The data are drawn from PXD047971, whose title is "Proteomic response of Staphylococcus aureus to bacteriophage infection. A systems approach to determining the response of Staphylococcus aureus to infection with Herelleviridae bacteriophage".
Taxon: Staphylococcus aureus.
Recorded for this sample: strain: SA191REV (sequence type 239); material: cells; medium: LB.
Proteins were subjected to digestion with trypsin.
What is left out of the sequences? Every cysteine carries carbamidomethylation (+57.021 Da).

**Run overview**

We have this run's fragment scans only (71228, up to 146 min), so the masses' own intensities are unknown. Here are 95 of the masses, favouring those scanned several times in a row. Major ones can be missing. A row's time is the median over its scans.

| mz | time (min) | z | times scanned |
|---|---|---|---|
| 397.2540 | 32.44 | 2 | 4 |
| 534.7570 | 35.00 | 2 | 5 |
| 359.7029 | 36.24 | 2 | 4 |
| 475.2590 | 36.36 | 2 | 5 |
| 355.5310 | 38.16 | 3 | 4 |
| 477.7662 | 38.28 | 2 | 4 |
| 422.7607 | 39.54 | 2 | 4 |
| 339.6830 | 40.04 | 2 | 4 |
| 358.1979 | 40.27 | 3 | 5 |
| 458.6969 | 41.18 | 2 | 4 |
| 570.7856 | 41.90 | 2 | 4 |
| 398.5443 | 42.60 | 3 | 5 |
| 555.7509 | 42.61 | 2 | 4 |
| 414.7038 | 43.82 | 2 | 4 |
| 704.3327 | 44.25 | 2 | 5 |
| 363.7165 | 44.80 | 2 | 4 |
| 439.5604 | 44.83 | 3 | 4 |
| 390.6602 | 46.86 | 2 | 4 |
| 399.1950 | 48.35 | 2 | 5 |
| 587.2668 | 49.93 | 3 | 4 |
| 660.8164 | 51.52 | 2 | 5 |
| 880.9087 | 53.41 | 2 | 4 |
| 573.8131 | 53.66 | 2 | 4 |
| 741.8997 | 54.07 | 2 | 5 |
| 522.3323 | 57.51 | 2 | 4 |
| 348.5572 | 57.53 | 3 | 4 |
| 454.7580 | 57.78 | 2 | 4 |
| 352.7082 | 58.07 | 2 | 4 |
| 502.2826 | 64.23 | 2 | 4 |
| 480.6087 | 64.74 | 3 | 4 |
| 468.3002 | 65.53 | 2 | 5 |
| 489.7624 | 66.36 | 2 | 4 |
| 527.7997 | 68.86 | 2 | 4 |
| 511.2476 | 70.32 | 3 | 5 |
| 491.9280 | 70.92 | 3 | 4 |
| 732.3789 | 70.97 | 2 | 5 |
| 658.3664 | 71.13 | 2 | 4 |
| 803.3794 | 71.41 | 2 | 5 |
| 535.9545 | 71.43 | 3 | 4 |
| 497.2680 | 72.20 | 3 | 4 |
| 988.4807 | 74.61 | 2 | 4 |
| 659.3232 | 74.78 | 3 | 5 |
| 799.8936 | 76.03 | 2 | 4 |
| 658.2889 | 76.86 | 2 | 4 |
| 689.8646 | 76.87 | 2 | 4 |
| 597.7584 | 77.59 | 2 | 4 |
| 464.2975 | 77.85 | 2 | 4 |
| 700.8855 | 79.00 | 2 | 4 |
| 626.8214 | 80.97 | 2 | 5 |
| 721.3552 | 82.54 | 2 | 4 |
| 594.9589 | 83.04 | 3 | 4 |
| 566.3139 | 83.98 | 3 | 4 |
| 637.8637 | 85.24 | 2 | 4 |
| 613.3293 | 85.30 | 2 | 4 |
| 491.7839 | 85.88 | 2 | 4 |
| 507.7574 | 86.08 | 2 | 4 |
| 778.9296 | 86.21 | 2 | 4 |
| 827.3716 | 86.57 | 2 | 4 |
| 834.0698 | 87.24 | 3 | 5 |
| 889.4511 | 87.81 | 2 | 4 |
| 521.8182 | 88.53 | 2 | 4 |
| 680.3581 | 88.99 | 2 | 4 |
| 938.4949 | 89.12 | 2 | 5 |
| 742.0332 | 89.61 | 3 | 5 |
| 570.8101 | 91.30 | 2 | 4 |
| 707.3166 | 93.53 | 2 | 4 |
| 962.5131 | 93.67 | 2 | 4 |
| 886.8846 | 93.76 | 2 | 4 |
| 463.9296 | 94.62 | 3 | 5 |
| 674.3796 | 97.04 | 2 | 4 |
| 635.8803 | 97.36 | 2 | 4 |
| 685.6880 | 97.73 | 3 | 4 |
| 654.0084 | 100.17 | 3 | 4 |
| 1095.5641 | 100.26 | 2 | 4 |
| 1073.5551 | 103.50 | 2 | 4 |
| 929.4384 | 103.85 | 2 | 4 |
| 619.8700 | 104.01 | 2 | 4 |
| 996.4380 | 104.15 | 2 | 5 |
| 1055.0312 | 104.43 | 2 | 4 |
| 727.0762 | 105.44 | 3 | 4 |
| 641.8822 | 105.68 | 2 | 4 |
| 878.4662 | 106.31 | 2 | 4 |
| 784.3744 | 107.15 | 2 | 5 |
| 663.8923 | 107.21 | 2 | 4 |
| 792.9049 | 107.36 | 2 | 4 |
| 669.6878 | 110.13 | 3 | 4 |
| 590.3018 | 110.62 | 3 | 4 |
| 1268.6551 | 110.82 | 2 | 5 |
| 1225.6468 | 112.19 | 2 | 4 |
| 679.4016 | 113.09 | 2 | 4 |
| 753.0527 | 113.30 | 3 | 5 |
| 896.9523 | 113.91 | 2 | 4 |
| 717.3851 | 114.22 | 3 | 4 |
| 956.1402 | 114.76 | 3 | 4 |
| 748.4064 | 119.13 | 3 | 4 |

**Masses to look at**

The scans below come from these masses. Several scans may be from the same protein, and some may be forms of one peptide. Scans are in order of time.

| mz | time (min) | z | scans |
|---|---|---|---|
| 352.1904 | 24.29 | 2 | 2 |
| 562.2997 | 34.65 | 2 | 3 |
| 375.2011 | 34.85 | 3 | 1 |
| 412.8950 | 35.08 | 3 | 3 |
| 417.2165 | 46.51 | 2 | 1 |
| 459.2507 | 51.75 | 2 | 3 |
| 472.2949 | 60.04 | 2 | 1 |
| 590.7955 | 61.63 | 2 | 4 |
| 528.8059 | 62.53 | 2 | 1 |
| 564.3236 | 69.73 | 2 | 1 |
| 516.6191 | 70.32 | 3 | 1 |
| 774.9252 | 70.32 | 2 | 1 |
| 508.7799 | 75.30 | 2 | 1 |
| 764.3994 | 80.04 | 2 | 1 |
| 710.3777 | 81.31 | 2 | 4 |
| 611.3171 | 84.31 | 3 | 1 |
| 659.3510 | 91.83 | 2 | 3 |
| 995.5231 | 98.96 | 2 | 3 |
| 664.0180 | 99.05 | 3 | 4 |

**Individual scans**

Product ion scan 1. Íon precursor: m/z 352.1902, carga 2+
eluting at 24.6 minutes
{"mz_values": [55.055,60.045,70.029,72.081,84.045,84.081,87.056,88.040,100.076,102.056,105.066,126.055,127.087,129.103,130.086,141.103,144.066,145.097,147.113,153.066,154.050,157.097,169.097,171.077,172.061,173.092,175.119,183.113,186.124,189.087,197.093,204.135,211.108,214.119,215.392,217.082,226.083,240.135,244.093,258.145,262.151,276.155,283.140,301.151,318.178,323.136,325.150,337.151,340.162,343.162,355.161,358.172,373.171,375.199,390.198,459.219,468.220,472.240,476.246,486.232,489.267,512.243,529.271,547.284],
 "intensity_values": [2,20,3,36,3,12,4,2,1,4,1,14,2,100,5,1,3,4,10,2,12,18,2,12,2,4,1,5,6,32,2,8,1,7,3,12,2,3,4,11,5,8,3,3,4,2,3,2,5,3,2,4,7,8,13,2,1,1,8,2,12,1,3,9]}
Peptide: GVATGNGK [0.99]
Protein: Large ribosomal subunit protein uL15 (rplO, P0A0F5)
Peak annotations: [(129.10, "a2+"), (72.08, "imm(V)"), (157.10, "b2+"), (84.08, "imm(K-NH3)"), (147.11, "y1+"), (547.28, "y6+"), (204.14, "y2+"), (476.25, "y5+"), (375.20, "y4+"), (186.12, "y2-H2O+"), (130.09, "y1-NH3+"), (358.17, "y4-NH3+"), (87.06, "imm(N)"), (318.18, "y3+"), (145.10, "internal AT-CO"), (173.09, "internal AT"), (301.15, "y3-NH3+"), (529.27, "y6-H2O+"), (459.22, "y5-NH3+")]

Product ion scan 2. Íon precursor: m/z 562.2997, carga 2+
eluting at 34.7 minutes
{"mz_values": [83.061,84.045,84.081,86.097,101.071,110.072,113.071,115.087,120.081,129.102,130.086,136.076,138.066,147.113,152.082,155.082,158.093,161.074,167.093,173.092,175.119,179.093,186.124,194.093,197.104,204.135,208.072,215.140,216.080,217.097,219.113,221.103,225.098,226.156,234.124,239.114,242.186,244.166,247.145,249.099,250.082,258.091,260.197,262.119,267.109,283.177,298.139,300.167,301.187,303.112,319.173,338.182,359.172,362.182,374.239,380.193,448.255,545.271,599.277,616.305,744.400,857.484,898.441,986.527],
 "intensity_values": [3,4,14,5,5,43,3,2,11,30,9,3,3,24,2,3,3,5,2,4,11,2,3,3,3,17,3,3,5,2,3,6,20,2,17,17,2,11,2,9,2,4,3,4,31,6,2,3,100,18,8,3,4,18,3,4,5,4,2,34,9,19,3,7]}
Peptide: HELKPAEGSR [0.90]
Protein: Large ribosomal subunit protein uL15 (rplO, P0A0F5)
Peak annotations: [(110.07, "imm(H)"), (616.31, "y6+"), (267.11, "b2+"), (857.48, "y8+"), (362.18, "b3-H2O+"), (239.11, "a2+"), (84.08, "imm(K-NH3)"), (175.12, "y1+"), (744.40, "y7+"), (249.10, "b2-H2O+"), (319.17, "y3+"), (986.53, "y9+"), (86.10, "imm(L/I)"), (380.19, "b3+"), (84.05, "imm(E-H2O)"), (158.09, "y1-NH3+"), (298.14, "internal PAE"), (599.28, "y6-NH3+")]

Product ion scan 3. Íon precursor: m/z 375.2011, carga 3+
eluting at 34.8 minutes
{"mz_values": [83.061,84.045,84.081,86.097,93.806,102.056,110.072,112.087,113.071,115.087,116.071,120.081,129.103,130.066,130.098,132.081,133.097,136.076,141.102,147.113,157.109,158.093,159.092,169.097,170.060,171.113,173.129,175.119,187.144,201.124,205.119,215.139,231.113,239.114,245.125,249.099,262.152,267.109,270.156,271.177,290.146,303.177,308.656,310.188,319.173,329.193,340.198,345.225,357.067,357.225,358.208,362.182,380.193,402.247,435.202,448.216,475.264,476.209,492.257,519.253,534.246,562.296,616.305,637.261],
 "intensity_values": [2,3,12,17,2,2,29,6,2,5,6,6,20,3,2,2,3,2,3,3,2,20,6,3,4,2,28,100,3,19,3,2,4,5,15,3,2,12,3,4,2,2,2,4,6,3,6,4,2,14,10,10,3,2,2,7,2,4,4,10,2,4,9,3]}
Same neutral mass as scan 2, in a different charge state and at about the same time. The peaks in common include that scan's b2+, b3+, y1+, y3+ and y6+.
Peptide: HELKPAEGSR [0.99]
Protein: Large ribosomal subunit protein uL15 (rplO, P0A0F5)
Peak annotations: [(175.12, "y1+"), (110.07, "imm(H)"), (158.09, "y1-NH3+"), (86.10, "imm(L/I)"), (245.13, "y2-NH3+"), (267.11, "b2+"), (84.08, "imm(K-NH3)"), (519.25, "y5+"), (362.18, "b3-H2O+"), (616.31, "y6+"), (448.22, "y4+"), (319.17, "y3+"), (112.09, "imm(R-NH3)"), (239.11, "a2+"), (562.30, "p++"), (141.10, "internal PA-CO"), (249.10, "b2-H2O+"), (380.19, "b3+"), (169.10, "internal PA"), (84.05, "imm(E-H2O)"), (262.15, "y2+"), (303.18, "b5++"), (157.11, "y1-H2O+"), (308.66, "y6++"), (102.06, "imm(E)")]

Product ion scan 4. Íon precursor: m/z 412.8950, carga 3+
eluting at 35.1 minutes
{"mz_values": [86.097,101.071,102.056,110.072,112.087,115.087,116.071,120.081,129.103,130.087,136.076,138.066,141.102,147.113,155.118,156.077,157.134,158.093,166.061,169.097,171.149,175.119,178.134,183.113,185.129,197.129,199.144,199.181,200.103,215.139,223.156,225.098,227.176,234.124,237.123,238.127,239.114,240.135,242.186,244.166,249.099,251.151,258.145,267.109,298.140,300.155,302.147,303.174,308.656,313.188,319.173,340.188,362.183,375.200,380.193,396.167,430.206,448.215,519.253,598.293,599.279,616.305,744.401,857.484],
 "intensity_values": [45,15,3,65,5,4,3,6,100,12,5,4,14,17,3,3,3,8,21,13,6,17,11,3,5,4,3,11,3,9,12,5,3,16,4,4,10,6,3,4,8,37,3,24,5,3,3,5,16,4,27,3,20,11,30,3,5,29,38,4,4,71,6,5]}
Against scan 2, this peptide measures about 113.08 Da heavier. The peaks in common include scan 2's y1+, y3+, y6+, y7+ and y8+. Moved by the same mass: that scan's b2+ to 380.19 (b3+ here).
Peptide: LHELKPAEGSR [0.99]
Protein: Large ribosomal subunit protein uL15 (rplO, P0A0F5)
Peak annotations: [(616.31, "y6+"), (110.07, "imm(H)"), (86.10, "imm(L/I)"), (519.25, "y5+"), (251.15, "b2+"), (380.19, "b3+"), (448.22, "y4+"), (319.17, "y3+"), (267.11, "internal HE"), (362.18, "b3-H2O+"), (175.12, "y1+"), (308.66, "y6++"), (141.10, "internal PA-CO"), (169.10, "internal PA"), (223.16, "a2+"), (375.20, "y10+++"), (239.11, "internal HE-CO"), (249.10, "internal HE-H2O"), (158.09, "y1-NH3+"), (744.40, "y7+"), (112.09, "imm(R-NH3)"), (430.21, "y4-H2O+"), (857.48, "y8+"), (298.14, "internal PAE"), (598.29, "y6-H2O+"), (599.28, "y6-NH3+"), (302.15, "y3-NH3+"), (242.19, "internal LK"), (102.06, "imm(E)")]

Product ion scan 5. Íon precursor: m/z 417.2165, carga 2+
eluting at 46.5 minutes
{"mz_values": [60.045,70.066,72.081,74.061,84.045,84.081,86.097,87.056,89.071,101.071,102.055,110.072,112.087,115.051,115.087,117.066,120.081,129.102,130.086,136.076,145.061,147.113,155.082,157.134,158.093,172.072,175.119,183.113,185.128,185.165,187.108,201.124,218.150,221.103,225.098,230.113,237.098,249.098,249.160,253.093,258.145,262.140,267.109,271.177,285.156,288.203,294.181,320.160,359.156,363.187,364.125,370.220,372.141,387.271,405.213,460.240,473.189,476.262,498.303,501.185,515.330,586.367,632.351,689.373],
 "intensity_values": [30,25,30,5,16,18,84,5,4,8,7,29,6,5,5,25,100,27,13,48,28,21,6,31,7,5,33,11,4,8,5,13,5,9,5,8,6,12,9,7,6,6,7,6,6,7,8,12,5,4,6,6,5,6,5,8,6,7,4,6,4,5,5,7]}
Peptide: SGGGVRPGF [0.50]; alternatively none of these [0.50]
Protein: Large ribosomal subunit protein uL15 (rplO, P0A0F5), if the peptide is right
Peak annotations: [(120.08, "imm(F)"), (60.05, "a1+"), (72.08, "imm(V)"), (145.06, "b2+"), (70.07, "imm(P)"), (117.07, "a2+"), (320.16, "y3+"), (476.26, "y4+"), (689.37, "y7+"), (112.09, "imm(R-NH3)"), (370.22, "internal GGVR"), (632.35, "y6+"), (172.07, "internal GGG")]

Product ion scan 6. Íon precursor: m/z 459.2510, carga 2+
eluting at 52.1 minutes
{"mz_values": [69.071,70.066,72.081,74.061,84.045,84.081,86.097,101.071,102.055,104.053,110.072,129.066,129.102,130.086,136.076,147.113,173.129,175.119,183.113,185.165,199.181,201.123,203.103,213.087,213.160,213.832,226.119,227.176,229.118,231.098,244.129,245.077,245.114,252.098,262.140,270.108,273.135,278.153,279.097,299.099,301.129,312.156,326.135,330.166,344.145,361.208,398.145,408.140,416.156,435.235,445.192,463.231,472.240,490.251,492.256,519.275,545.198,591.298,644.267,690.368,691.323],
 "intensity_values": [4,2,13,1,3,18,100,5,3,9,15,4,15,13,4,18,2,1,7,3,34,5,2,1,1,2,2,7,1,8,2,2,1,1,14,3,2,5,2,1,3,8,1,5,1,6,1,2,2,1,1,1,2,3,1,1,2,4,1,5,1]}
Peptide: ILGN[+0.9840]GSLDK [0.95]
Protein: Large ribosomal subunit protein uL15 (rplO, P0A0F5)
Peak annotations: [(86.10, "imm(L/I)"), (199.18, "a2+"), (84.08, "imm(K-NH3)"), (147.11, "y1+"), (129.10, "y1-H2O+"), (262.14, "y2+"), (130.09, "y1-NH3+"), (183.11, "internal SL-H2O"), (227.18, "b2+"), (201.12, "internal SL"), (173.13, "internal SL-CO"), (244.13, "y2-H2O+"), (245.11, "y2-NH3+"), (691.32, "y7+"), (519.28, "y5+"), (229.12, "internal LD")]

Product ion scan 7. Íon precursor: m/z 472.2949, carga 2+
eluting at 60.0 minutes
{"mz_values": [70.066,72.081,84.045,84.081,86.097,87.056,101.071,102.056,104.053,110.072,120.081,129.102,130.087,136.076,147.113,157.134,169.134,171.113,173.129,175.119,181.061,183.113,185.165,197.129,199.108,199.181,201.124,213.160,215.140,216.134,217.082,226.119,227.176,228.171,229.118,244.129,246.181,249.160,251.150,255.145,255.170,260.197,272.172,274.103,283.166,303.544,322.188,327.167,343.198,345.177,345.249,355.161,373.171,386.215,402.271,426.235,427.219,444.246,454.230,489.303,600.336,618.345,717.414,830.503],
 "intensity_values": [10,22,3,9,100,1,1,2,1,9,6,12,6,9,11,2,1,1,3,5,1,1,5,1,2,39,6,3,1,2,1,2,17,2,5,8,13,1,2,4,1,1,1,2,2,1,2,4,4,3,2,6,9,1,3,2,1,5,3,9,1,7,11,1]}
Peptide: LLVESGVVK [0.99]
Protein: Large ribosomal subunit protein uL15 (rplO, P0A0F5)
Peak annotations: [(86.10, "imm(L/I)"), (199.18, "a2+"), (72.08, "imm(V)"), (227.18, "b2+"), (246.18, "y2+"), (129.10, "y1-H2O+"), (147.11, "y1+"), (717.41, "y7+"), (84.08, "imm(K-NH3)"), (373.17, "internal VESG"), (489.30, "y5+"), (244.13, "internal SGV"), (618.35, "y6+"), (201.12, "internal VE-CO"), (130.09, "y1-NH3+"), (185.17, "internal LV-CO"), (229.12, "internal VE"), (343.20, "internal SGVV"), (402.27, "y4+"), (84.05, "imm(E-H2O)"), (213.16, "internal LV"), (274.10, "internal ESG"), (102.06, "imm(E)"), (226.12, "internal SGV-H2O"), (345.25, "y3+"), (228.17, "y2-H2O+"), (600.34, "y6-H2O+"), (830.50, "y8+"), (217.08, "internal ES")]

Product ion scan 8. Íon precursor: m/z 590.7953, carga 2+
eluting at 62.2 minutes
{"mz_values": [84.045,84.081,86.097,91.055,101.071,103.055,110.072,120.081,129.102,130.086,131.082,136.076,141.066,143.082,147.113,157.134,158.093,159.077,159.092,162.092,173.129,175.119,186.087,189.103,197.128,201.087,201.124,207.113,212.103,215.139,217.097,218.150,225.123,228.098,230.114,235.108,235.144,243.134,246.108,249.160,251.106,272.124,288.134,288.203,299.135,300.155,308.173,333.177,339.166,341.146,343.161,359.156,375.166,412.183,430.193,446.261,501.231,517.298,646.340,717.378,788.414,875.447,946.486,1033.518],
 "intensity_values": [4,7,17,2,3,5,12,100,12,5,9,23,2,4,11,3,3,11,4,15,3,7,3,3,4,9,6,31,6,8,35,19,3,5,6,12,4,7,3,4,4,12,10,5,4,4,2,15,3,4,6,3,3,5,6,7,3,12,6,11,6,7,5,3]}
Peptide: FSASAAEAIDAK [0.99]
Protein: Large ribosomal subunit protein uL15 (rplO, P0A0F5)
Peak annotations: [(120.08, "imm(F)"), (217.10, "b2-H2O+"), (207.11, "a2+"), (218.15, "y2+"), (86.10, "imm(L/I)"), (333.18, "y3+"), (272.12, "internal AAE"), (129.10, "y1-H2O+"), (517.30, "y5+"), (235.11, "b2+"), (159.08, "internal SA"), (147.11, "y1+"), (717.38, "y7+"), (288.13, "b3-H2O+"), (201.09, "internal AE"), (131.08, "internal SA-CO"), (446.26, "y4+"), (84.08, "imm(K-NH3)"), (875.45, "y9+"), (646.34, "y6+"), (343.16, "internal AAEA"), (788.41, "y8+"), (230.11, "internal ASA"), (201.12, "y2-NH3+"), (212.10, "internal ASA-H2O"), (130.09, "y1-NH3+"), (228.10, "internal SAS-H2O"), (946.49, "y10+"), (143.08, "internal AA"), (300.16, "internal AID"), (84.05, "imm(E-H2O)"), (359.16, "internal SAAE"), (375.17, "b4-H2O+"), (246.11, "internal SAS"), (1033.52, "y11+"), (141.07, "internal SA-H2O")]

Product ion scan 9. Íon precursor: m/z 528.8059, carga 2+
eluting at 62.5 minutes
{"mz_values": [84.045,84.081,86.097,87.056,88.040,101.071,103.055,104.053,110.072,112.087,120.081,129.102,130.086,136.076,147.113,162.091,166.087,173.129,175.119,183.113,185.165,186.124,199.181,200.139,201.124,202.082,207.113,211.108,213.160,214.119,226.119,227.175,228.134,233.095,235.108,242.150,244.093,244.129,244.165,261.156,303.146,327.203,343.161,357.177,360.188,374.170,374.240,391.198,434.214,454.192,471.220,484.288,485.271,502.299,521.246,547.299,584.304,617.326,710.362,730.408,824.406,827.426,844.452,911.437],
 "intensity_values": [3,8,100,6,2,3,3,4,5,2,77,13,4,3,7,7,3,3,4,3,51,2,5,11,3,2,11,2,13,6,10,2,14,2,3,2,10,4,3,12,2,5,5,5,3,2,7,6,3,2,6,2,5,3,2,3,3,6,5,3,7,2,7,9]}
Peptide: IVNLDQLNK [0.99]
Protein: Large ribosomal subunit protein uL15 (rplO, P0A0F5)
Peak annotations: [(86.10, "imm(L/I)"), (185.17, "a2+"), (228.13, "internal NL"), (213.16, "b2+"), (129.10, "y1-H2O+"), (261.16, "y2+"), (200.14, "internal NL-CO"), (244.09, "internal DQ"), (84.08, "imm(K-NH3)"), (147.11, "y1+"), (374.24, "y3+"), (844.45, "y7+"), (617.33, "y5+"), (214.12, "internal VN"), (471.22, "internal NLDQ"), (87.06, "imm(N)"), (357.18, "internal LDQ"), (343.16, "internal NLD"), (327.20, "b3+"), (485.27, "y4-NH3+"), (244.13, "y2-NH3+"), (130.09, "y1-NH3+"), (502.30, "y4+"), (730.41, "y6+"), (101.07, "imm(Q)"), (84.05, "imm(Q-NH3)"), (88.04, "imm(D)"), (484.29, "y4-H2O+"), (186.12, "internal VN-CO"), (242.15, "internal QL"), (827.43, "y7-NH3+")]

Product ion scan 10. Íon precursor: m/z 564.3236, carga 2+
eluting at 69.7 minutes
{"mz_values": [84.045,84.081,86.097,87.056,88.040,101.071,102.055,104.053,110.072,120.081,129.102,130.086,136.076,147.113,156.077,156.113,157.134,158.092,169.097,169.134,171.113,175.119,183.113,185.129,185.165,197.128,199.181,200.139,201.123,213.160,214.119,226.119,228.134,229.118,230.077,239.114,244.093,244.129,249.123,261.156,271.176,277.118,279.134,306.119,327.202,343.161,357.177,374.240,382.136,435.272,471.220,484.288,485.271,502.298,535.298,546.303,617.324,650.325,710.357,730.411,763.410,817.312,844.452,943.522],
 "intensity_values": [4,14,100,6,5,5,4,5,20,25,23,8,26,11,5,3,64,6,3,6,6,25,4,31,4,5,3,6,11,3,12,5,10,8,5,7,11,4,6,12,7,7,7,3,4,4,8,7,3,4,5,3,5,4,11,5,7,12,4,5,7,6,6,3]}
Against scan 9, the neutral mass is about 71.04 Da heavier. Recurring here: that scan's y1+, y2+, y3+, y4+, y5+, y6+ and y7+.
Peptide: AIVNLDQLNK [0.99]
Protein: Large ribosomal subunit protein uL15 (rplO, P0A0F5)
Peak annotations: [(86.10, "imm(L/I)"), (157.13, "a2+"), (185.13, "b2+"), (129.10, "y1-H2O+"), (84.08, "imm(K-NH3)"), (214.12, "internal VN"), (261.16, "y2+"), (147.11, "y1+"), (201.12, "internal LD-CO"), (244.09, "internal DQ"), (228.13, "internal NL"), (130.09, "y1-NH3+"), (229.12, "internal LD"), (357.18, "internal LDQ"), (617.32, "y5+"), (374.24, "y3+"), (844.45, "y7+"), (200.14, "internal NL-CO"), (87.06, "imm(N)"), (471.22, "internal NLDQ"), (485.27, "y4-NH3+"), (730.41, "y6+"), (101.07, "imm(Q)"), (88.04, "imm(D)"), (185.17, "internal IV-CO"), (343.16, "internal NLD"), (502.30, "y4+"), (84.05, "imm(Q-NH3)"), (244.13, "y2-NH3+"), (327.20, "internal IVN"), (943.52, "y8+"), (484.29, "y4-H2O+"), (213.16, "internal IV")]

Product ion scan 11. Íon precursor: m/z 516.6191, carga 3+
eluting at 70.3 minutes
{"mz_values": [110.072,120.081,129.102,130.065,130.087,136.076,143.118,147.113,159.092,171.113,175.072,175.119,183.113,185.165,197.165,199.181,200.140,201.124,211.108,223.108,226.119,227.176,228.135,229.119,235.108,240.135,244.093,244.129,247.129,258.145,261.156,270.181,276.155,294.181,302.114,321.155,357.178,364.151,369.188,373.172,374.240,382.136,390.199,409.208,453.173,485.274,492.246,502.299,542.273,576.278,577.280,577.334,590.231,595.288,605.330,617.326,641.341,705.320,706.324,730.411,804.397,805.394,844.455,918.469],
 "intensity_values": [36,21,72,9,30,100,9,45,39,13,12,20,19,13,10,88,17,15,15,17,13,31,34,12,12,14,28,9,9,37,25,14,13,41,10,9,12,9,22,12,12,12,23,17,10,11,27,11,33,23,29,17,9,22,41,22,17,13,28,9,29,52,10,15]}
Compared with scan 10, the neutral mass is about 420.20 Da heavier. The peaks in common include that scan's y1+, y2+, y3+, y4+, y5+, y6+ and y7+. Moved by the same mass: that scan's b2+ to 605.33 (b5+ here).
Peptide: KEYAIVNLDQLNK [0.99]
Protein: Large ribosomal subunit protein uL15 (rplO, P0A0F5)
Peak annotations: [(136.08, "imm(Y)"), (129.10, "y1-H2O+"), (147.11, "y1+"), (605.33, "b5+"), (258.15, "b2+"), (130.09, "y1-NH3+"), (492.25, "b4+"), (261.16, "y2+"), (617.33, "y5+"), (577.33, "a5+"), (211.11, "b3++"), (240.14, "b2-H2O+"), (374.24, "y3+"), (357.18, "internal LDQ"), (502.30, "y4+"), (485.27, "y4-NH3+"), (844.46, "y7+"), (244.13, "y2-NH3+"), (730.41, "y6+"), (364.15, "internal EYA")]

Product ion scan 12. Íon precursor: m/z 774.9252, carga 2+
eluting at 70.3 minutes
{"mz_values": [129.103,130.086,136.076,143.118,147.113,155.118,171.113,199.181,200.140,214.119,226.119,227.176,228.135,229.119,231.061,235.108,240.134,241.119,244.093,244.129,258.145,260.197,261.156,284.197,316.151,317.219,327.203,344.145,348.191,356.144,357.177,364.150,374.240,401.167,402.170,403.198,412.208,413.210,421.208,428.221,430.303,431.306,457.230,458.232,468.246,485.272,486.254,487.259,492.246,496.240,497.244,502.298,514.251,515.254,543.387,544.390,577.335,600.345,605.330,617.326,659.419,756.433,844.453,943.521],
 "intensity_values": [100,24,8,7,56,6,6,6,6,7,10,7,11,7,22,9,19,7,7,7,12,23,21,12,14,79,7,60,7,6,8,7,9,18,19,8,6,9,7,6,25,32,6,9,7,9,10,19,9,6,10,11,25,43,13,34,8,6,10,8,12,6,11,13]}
Peptide: KEYAIVNLDQLNK selected as M+1 [0.99]
Protein: Large ribosomal subunit protein uL15 (rplO, P0A0F5)
Peak annotations: [(129.10, "y1-H2O+"), (147.11, "y1+"), (130.09, "y1-NH3+"), (261.16, "y2+"), (240.13, "b2-H2O+"), (943.52, "y8+"), (284.20, "internal AIV"), (258.15, "b2+"), (844.45, "y7+"), (502.30, "y4+"), (605.33, "b5+"), (492.25, "b4+"), (485.27, "y4-NH3+"), (374.24, "y3+"), (403.20, "b3-H2O+"), (577.34, "a5+"), (357.18, "internal LDQ"), (136.08, "imm(Y)"), (617.33, "y5+"), (364.15, "internal EYA"), (421.21, "b3+"), (327.20, "internal IVN"), (244.13, "y2-NH3+"), (241.12, "b2-NH3+"), (348.19, "internal YAI")]

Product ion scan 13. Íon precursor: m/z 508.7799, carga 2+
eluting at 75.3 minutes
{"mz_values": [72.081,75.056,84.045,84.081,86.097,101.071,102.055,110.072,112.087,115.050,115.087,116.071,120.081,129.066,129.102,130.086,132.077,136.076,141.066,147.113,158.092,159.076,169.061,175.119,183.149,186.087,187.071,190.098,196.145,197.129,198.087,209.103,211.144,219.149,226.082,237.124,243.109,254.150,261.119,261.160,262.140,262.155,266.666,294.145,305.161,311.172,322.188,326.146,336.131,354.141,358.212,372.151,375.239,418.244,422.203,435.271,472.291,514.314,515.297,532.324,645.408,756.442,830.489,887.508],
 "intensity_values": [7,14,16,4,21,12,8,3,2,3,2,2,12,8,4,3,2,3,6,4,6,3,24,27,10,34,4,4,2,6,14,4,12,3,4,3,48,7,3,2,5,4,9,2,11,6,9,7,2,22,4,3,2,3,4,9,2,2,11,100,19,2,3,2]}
Peptide: EGGQLPLFR [0.99]
Protein: Large ribosomal subunit protein uL15 (rplO, P0A0F5)
Peak annotations: [(532.32, "y4+"), (243.11, "internal GGQ"), (186.09, "internal GQ"), (175.12, "y1+"), (169.06, "b2-H2O+"), (354.14, "b4-H2O+"), (86.10, "imm(L/I)"), (645.41, "y5+"), (84.05, "imm(E-H2O)"), (120.08, "imm(F)"), (101.07, "imm(Q)"), (211.14, "internal LP"), (515.30, "y4-NH3+"), (305.16, "y2-NH3+"), (183.15, "internal LP-CO"), (322.19, "y2+"), (435.27, "y3+"), (266.67, "y4++"), (102.06, "a1+"), (158.09, "y1-NH3+"), (187.07, "b2+"), (226.08, "b3-H2O+"), (358.21, "internal PLF"), (830.49, "y7+"), (115.05, "internal GG"), (159.08, "a2+"), (418.24, "y3-NH3+"), (372.15, "b4+"), (112.09, "imm(R-NH3)"), (514.31, "y4-H2O+"), (887.51, "y8+"), (261.16, "internal LF"), (756.44, "y6-NH3+")]

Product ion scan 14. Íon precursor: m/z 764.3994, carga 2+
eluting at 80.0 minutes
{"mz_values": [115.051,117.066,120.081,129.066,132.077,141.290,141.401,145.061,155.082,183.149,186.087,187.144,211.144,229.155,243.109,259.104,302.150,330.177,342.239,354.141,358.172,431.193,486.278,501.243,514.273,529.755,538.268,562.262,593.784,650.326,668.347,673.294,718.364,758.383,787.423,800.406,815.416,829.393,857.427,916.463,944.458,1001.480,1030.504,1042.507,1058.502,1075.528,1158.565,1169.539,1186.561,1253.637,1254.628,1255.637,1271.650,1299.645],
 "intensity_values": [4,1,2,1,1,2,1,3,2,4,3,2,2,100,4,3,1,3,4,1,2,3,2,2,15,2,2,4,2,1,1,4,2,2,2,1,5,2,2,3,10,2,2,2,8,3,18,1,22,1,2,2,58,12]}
Peptide: SGGGVRPGFEGGQLPL [0.99]
Protein: Large ribosomal subunit protein uL15 (rplO, P0A0F5)
Peak annotations: [(229.16, "y2+"), (1271.65, "a14+"), (1186.56, "b13+"), (1158.57, "a13+"), (514.27, "b6+"), (1299.65, "b14+"), (944.46, "b10+"), (1058.50, "b12+"), (815.42, "b9+"), (243.11, "internal GGQ"), (342.24, "y3+"), (115.05, "internal GG"), (186.09, "internal GQ"), (330.18, "a5+"), (431.19, "internal PGFE"), (259.10, "b4+"), (916.46, "a10+"), (145.06, "b2+"), (787.42, "a9+"), (1001.48, "b11+"), (486.28, "a6+"), (358.17, "b5+"), (211.14, "y2-H2O+"), (529.76, "b12++"), (593.78, "b13++"), (501.24, "b11++"), (155.08, "internal PG"), (120.08, "imm(F)"), (1030.50, "a12+"), (1169.54, "b13-NH3+"), (302.15, "internal PGF"), (668.35, "b8+"), (117.07, "a2+"), (650.33, "b14++")]

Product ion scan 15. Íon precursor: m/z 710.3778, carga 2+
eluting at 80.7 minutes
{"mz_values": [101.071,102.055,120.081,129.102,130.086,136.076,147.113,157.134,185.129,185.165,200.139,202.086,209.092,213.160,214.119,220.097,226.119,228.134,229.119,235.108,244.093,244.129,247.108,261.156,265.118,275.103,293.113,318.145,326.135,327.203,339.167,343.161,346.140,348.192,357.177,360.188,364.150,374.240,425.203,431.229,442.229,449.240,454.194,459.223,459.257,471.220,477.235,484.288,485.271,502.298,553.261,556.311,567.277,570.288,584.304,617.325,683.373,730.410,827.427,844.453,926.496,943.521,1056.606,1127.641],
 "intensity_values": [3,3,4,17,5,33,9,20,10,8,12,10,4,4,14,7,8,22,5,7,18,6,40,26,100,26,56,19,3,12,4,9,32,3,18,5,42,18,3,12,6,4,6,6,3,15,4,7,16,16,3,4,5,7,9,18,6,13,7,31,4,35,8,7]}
Compared with scan 11, the neutral mass is about 128.09 Da lighter. Recurring here: scan 11's y1+, y2+, y3+, y4+, y5+, y6+ and y7+. Shifted by that mass: that scan's b4+ to 364.15 (b3+ here), b5+ to 477.24 (b4+ here).
Peptide: EYAIVNLDQLNK [0.99]
Protein: Large ribosomal subunit protein uL15 (rplO, P0A0F5)
Peak annotations: [(265.12, "a2+"), (293.11, "b2+"), (364.15, "b3+"), (943.52, "y8+"), (136.08, "imm(Y)"), (346.14, "b3-H2O+"), (844.45, "y7+"), (275.10, "b2-H2O+"), (261.16, "y2+"), (228.13, "internal NL"), (157.13, "internal AI-CO"), (617.33, "y5+"), (357.18, "internal LDQ"), (374.24, "y3+"), (244.09, "internal DQ"), (129.10, "y1-H2O+"), (485.27, "y4-NH3+"), (502.30, "y4+"), (471.22, "internal NLDQ"), (214.12, "internal VN"), (730.41, "y6+"), (200.14, "internal NL-CO"), (327.20, "internal IVN"), (185.13, "internal AI"), (343.16, "internal NLD"), (147.11, "y1+"), (185.17, "internal IV-CO"), (1056.61, "y9+"), (1127.64, "y10+"), (827.43, "y7-NH3+"), (484.29, "y4-H2O+"), (235.11, "internal YA"), (244.13, "y2-NH3+"), (442.23, "internal VNLD"), (459.22, "b4-H2O+"), (130.09, "y1-NH3+"), (229.12, "internal LD"), (926.50, "y8-NH3+"), (213.16, "internal IV"), (477.24, "b4+"), (449.24, "a4+"), (348.19, "internal YAI"), (101.07, "imm(Q)"), (102.06, "a1+")]

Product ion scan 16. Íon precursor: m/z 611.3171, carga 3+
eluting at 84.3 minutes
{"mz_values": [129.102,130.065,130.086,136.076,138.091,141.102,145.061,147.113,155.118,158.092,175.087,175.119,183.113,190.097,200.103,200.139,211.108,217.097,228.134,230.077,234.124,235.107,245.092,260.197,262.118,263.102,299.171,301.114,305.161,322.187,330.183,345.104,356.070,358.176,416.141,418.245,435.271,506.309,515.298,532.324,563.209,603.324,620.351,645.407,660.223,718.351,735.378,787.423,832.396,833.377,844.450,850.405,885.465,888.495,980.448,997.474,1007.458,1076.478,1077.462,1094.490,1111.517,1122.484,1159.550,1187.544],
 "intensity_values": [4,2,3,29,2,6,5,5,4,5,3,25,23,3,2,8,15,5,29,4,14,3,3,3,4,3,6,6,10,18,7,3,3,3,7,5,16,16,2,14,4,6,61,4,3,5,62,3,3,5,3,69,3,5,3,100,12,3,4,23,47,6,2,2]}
Against scan 13, the neutral mass is about 815.38 Da heavier. Recurring here: that scan's y1+, y2+, y3+, y4+ and y5+. Shifted by that mass: that scan's b4+ to 1187.54 (b13+ here).
Peptide: SGGGVRPGFEGGQ[+0.9840]LPLFR [0.95]
Protein: Large ribosomal subunit protein uL15 (rplO, P0A0F5)
Peak annotations: [(175.12, "y1+"), (322.19, "y2+"), (435.27, "y3+"), (532.32, "y4+"), (305.16, "y2-NH3+"), (418.25, "y3-NH3+"), (888.50, "y8+"), (158.09, "y1-NH3+"), (145.06, "b2+"), (645.41, "y5+"), (844.45, "y16++"), (358.18, "b5+"), (787.42, "y14++"), (1187.54, "b13+"), (515.30, "y4-NH3+"), (1159.55, "a13+")]

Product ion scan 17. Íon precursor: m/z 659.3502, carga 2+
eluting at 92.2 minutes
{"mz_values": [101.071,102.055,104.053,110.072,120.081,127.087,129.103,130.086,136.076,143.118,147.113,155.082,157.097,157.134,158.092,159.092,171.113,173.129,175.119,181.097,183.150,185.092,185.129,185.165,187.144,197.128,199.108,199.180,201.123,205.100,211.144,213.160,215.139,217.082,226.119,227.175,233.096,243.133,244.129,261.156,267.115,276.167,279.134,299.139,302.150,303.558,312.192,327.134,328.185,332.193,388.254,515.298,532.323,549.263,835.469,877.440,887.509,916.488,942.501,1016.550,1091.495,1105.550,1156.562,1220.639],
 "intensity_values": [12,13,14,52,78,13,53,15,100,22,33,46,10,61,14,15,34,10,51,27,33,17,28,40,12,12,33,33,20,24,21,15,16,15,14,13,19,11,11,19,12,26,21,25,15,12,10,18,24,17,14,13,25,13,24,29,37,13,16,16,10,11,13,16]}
Compared with scan 13, this peptide measures about 301.14 Da heavier. The peaks in common include scan 13's y1+, y4+ and y8+.
Peptide: PGFEGGQLPLFR [0.99]
Protein: Large ribosomal subunit protein uL15 (rplO, P0A0F5)
Peak annotations: [(120.08, "imm(F)"), (175.12, "y1+"), (155.08, "b2+"), (887.51, "y8+"), (532.32, "y4+"), (1016.55, "y9+"), (1220.64, "y11+"), (302.15, "b3+"), (158.09, "y1-NH3+"), (102.06, "imm(E)"), (127.09, "a2+"), (515.30, "y4-NH3+"), (101.07, "imm(Q)")]

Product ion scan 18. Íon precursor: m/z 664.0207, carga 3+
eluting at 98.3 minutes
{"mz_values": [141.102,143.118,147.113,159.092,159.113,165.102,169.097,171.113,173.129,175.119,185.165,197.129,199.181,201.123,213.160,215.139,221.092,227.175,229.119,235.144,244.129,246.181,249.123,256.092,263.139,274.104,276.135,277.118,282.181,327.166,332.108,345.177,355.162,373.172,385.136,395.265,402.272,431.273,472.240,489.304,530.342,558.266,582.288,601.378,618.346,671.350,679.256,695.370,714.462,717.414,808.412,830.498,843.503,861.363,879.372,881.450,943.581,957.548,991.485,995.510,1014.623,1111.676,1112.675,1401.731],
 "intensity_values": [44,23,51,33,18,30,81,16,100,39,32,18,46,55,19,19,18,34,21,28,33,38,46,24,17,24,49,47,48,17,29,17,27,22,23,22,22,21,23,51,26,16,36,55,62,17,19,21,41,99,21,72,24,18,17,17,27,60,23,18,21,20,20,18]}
Against scan 7, the neutral mass is about 1046.47 Da heavier. Shared peaks include that scan's y1+, y2+, y4+, y5+, y6+, y7+ and y8+.
Peptide: FEDGTEVTPALLVESGVVK [0.99]
Protein: Large ribosomal subunit protein uL15 (rplO, P0A0F5)
Peak annotations: [(173.13, "y3++"), (717.41, "y7+"), (830.50, "y8+"), (618.35, "y6+"), (489.30, "y5+"), (147.11, "y1+"), (282.18, "internal PAL"), (277.12, "b2+"), (249.12, "a2+"), (246.18, "y2+"), (244.13, "internal SGV"), (943.58, "y9+"), (256.09, "internal DGT-H2O"), (274.10, "internal DGT"), (402.27, "y4+"), (373.17, "internal VESG"), (395.27, "internal PALL"), (1014.62, "y10+"), (1112.68, "y11+ iso1"), (1111.68, "y11+"), (679.26, "b6+"), (861.36, "b8-H2O+"), (879.37, "b8+")]

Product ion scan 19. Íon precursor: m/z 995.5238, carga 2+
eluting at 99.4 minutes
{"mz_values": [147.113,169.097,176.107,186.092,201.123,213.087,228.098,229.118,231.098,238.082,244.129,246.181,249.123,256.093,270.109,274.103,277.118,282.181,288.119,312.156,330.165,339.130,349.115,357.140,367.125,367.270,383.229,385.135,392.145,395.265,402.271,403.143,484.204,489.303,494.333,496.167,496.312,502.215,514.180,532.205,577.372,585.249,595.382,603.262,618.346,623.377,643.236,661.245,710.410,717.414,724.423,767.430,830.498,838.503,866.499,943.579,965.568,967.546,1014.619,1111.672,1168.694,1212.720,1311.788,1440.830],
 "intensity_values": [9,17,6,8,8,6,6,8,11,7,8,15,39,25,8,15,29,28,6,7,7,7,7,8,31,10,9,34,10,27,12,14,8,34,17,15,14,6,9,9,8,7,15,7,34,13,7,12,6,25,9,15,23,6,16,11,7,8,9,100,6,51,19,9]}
Same neutral mass as scan 18, in a different charge state. The peaks in common include that scan's y4+, y5+, y6+, y7+, y8+, y9+, y10+ and y11+.
Peptide: FEDGTEVTPALLVESGVVK [0.99]
Protein: Large ribosomal subunit protein uL15 (rplO, P0A0F5)
Peak annotations: [(1111.67, "y11+"), (1212.72, "y12+"), (249.12, "a2+"), (618.35, "y6+"), (489.30, "y5+"), (277.12, "b2+"), (282.18, "internal PAL"), (395.27, "internal PALL"), (717.41, "y7+"), (256.09, "internal DGT-H2O"), (830.50, "y8+"), (1311.79, "y13+"), (169.10, "internal PA"), (494.33, "internal PALLV"), (246.18, "y2+"), (274.10, "internal DGT"), (403.14, "internal EDGT"), (623.38, "internal PALLVE"), (661.25, "b6-H2O+"), (402.27, "y4+"), (943.58, "y9+"), (231.10, "internal TE"), (392.15, "b3+"), (1440.83, "y14+"), (532.21, "b5-H2O+"), (1014.62, "y10+"), (147.11, "y1+"), (383.23, "internal TPAL"), (201.12, "internal VT"), (270.11, "internal GTE-H2O"), (229.12, "internal EV"), (244.13, "internal SGV"), (312.16, "internal TEV-H2O"), (330.17, "internal TEV"), (213.09, "internal TE-H2O"), (288.12, "internal GTE")]

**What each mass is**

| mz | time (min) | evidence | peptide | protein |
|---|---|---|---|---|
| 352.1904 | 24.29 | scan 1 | GVATGNGK | rplO |
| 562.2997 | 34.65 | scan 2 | HELKPAEGSR | rplO |
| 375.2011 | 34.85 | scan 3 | HELKPAEGSR | rplO |
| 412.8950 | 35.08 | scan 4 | LHELKPAEGSR | rplO |
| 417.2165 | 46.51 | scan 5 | SGGGVRPGF (uncertain) | rplO, if the peptide is right |
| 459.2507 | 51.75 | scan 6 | ILGN[+0.9840]GSLDK | rplO |
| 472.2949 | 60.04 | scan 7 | LLVESGVVK | rplO |
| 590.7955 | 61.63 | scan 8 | FSASAAEAIDAK | rplO |
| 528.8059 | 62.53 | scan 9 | IVNLDQLNK | rplO |
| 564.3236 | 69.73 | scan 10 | AIVNLDQLNK | rplO |
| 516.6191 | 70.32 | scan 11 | KEYAIVNLDQLNK | rplO |
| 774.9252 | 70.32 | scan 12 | KEYAIVNLDQLNK selected as M+1 | rplO |
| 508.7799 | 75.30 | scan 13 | EGGQLPLFR | rplO |
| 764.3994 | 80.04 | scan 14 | SGGGVRPGFEGGQLPL | rplO |
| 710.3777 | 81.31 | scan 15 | EYAIVNLDQLNK | rplO |
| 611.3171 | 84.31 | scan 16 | SGGGVRPGFEGGQ[+0.9840]LPLFR | rplO |
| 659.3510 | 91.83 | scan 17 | PGFEGGQLPLFR | rplO |
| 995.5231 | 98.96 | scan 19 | FEDGTEVTPALLVESGVVK | rplO |
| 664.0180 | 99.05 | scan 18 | FEDGTEVTPALLVESGVVK | rplO |

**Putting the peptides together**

- Scans 1, 2, 3, 4, 6, 7, 8, 9, 10, 11, 12, 13, 14, 15, 16, 17, 18 and 19: 15 peptides of Large ribosomal subunit protein uL15 (rplO, P0A0F5). These scans cover residues 3-13, 22-29, 42-59, 72-103, 111-119 and 128-139 of its 146 residues. Scan 5 may belong here too.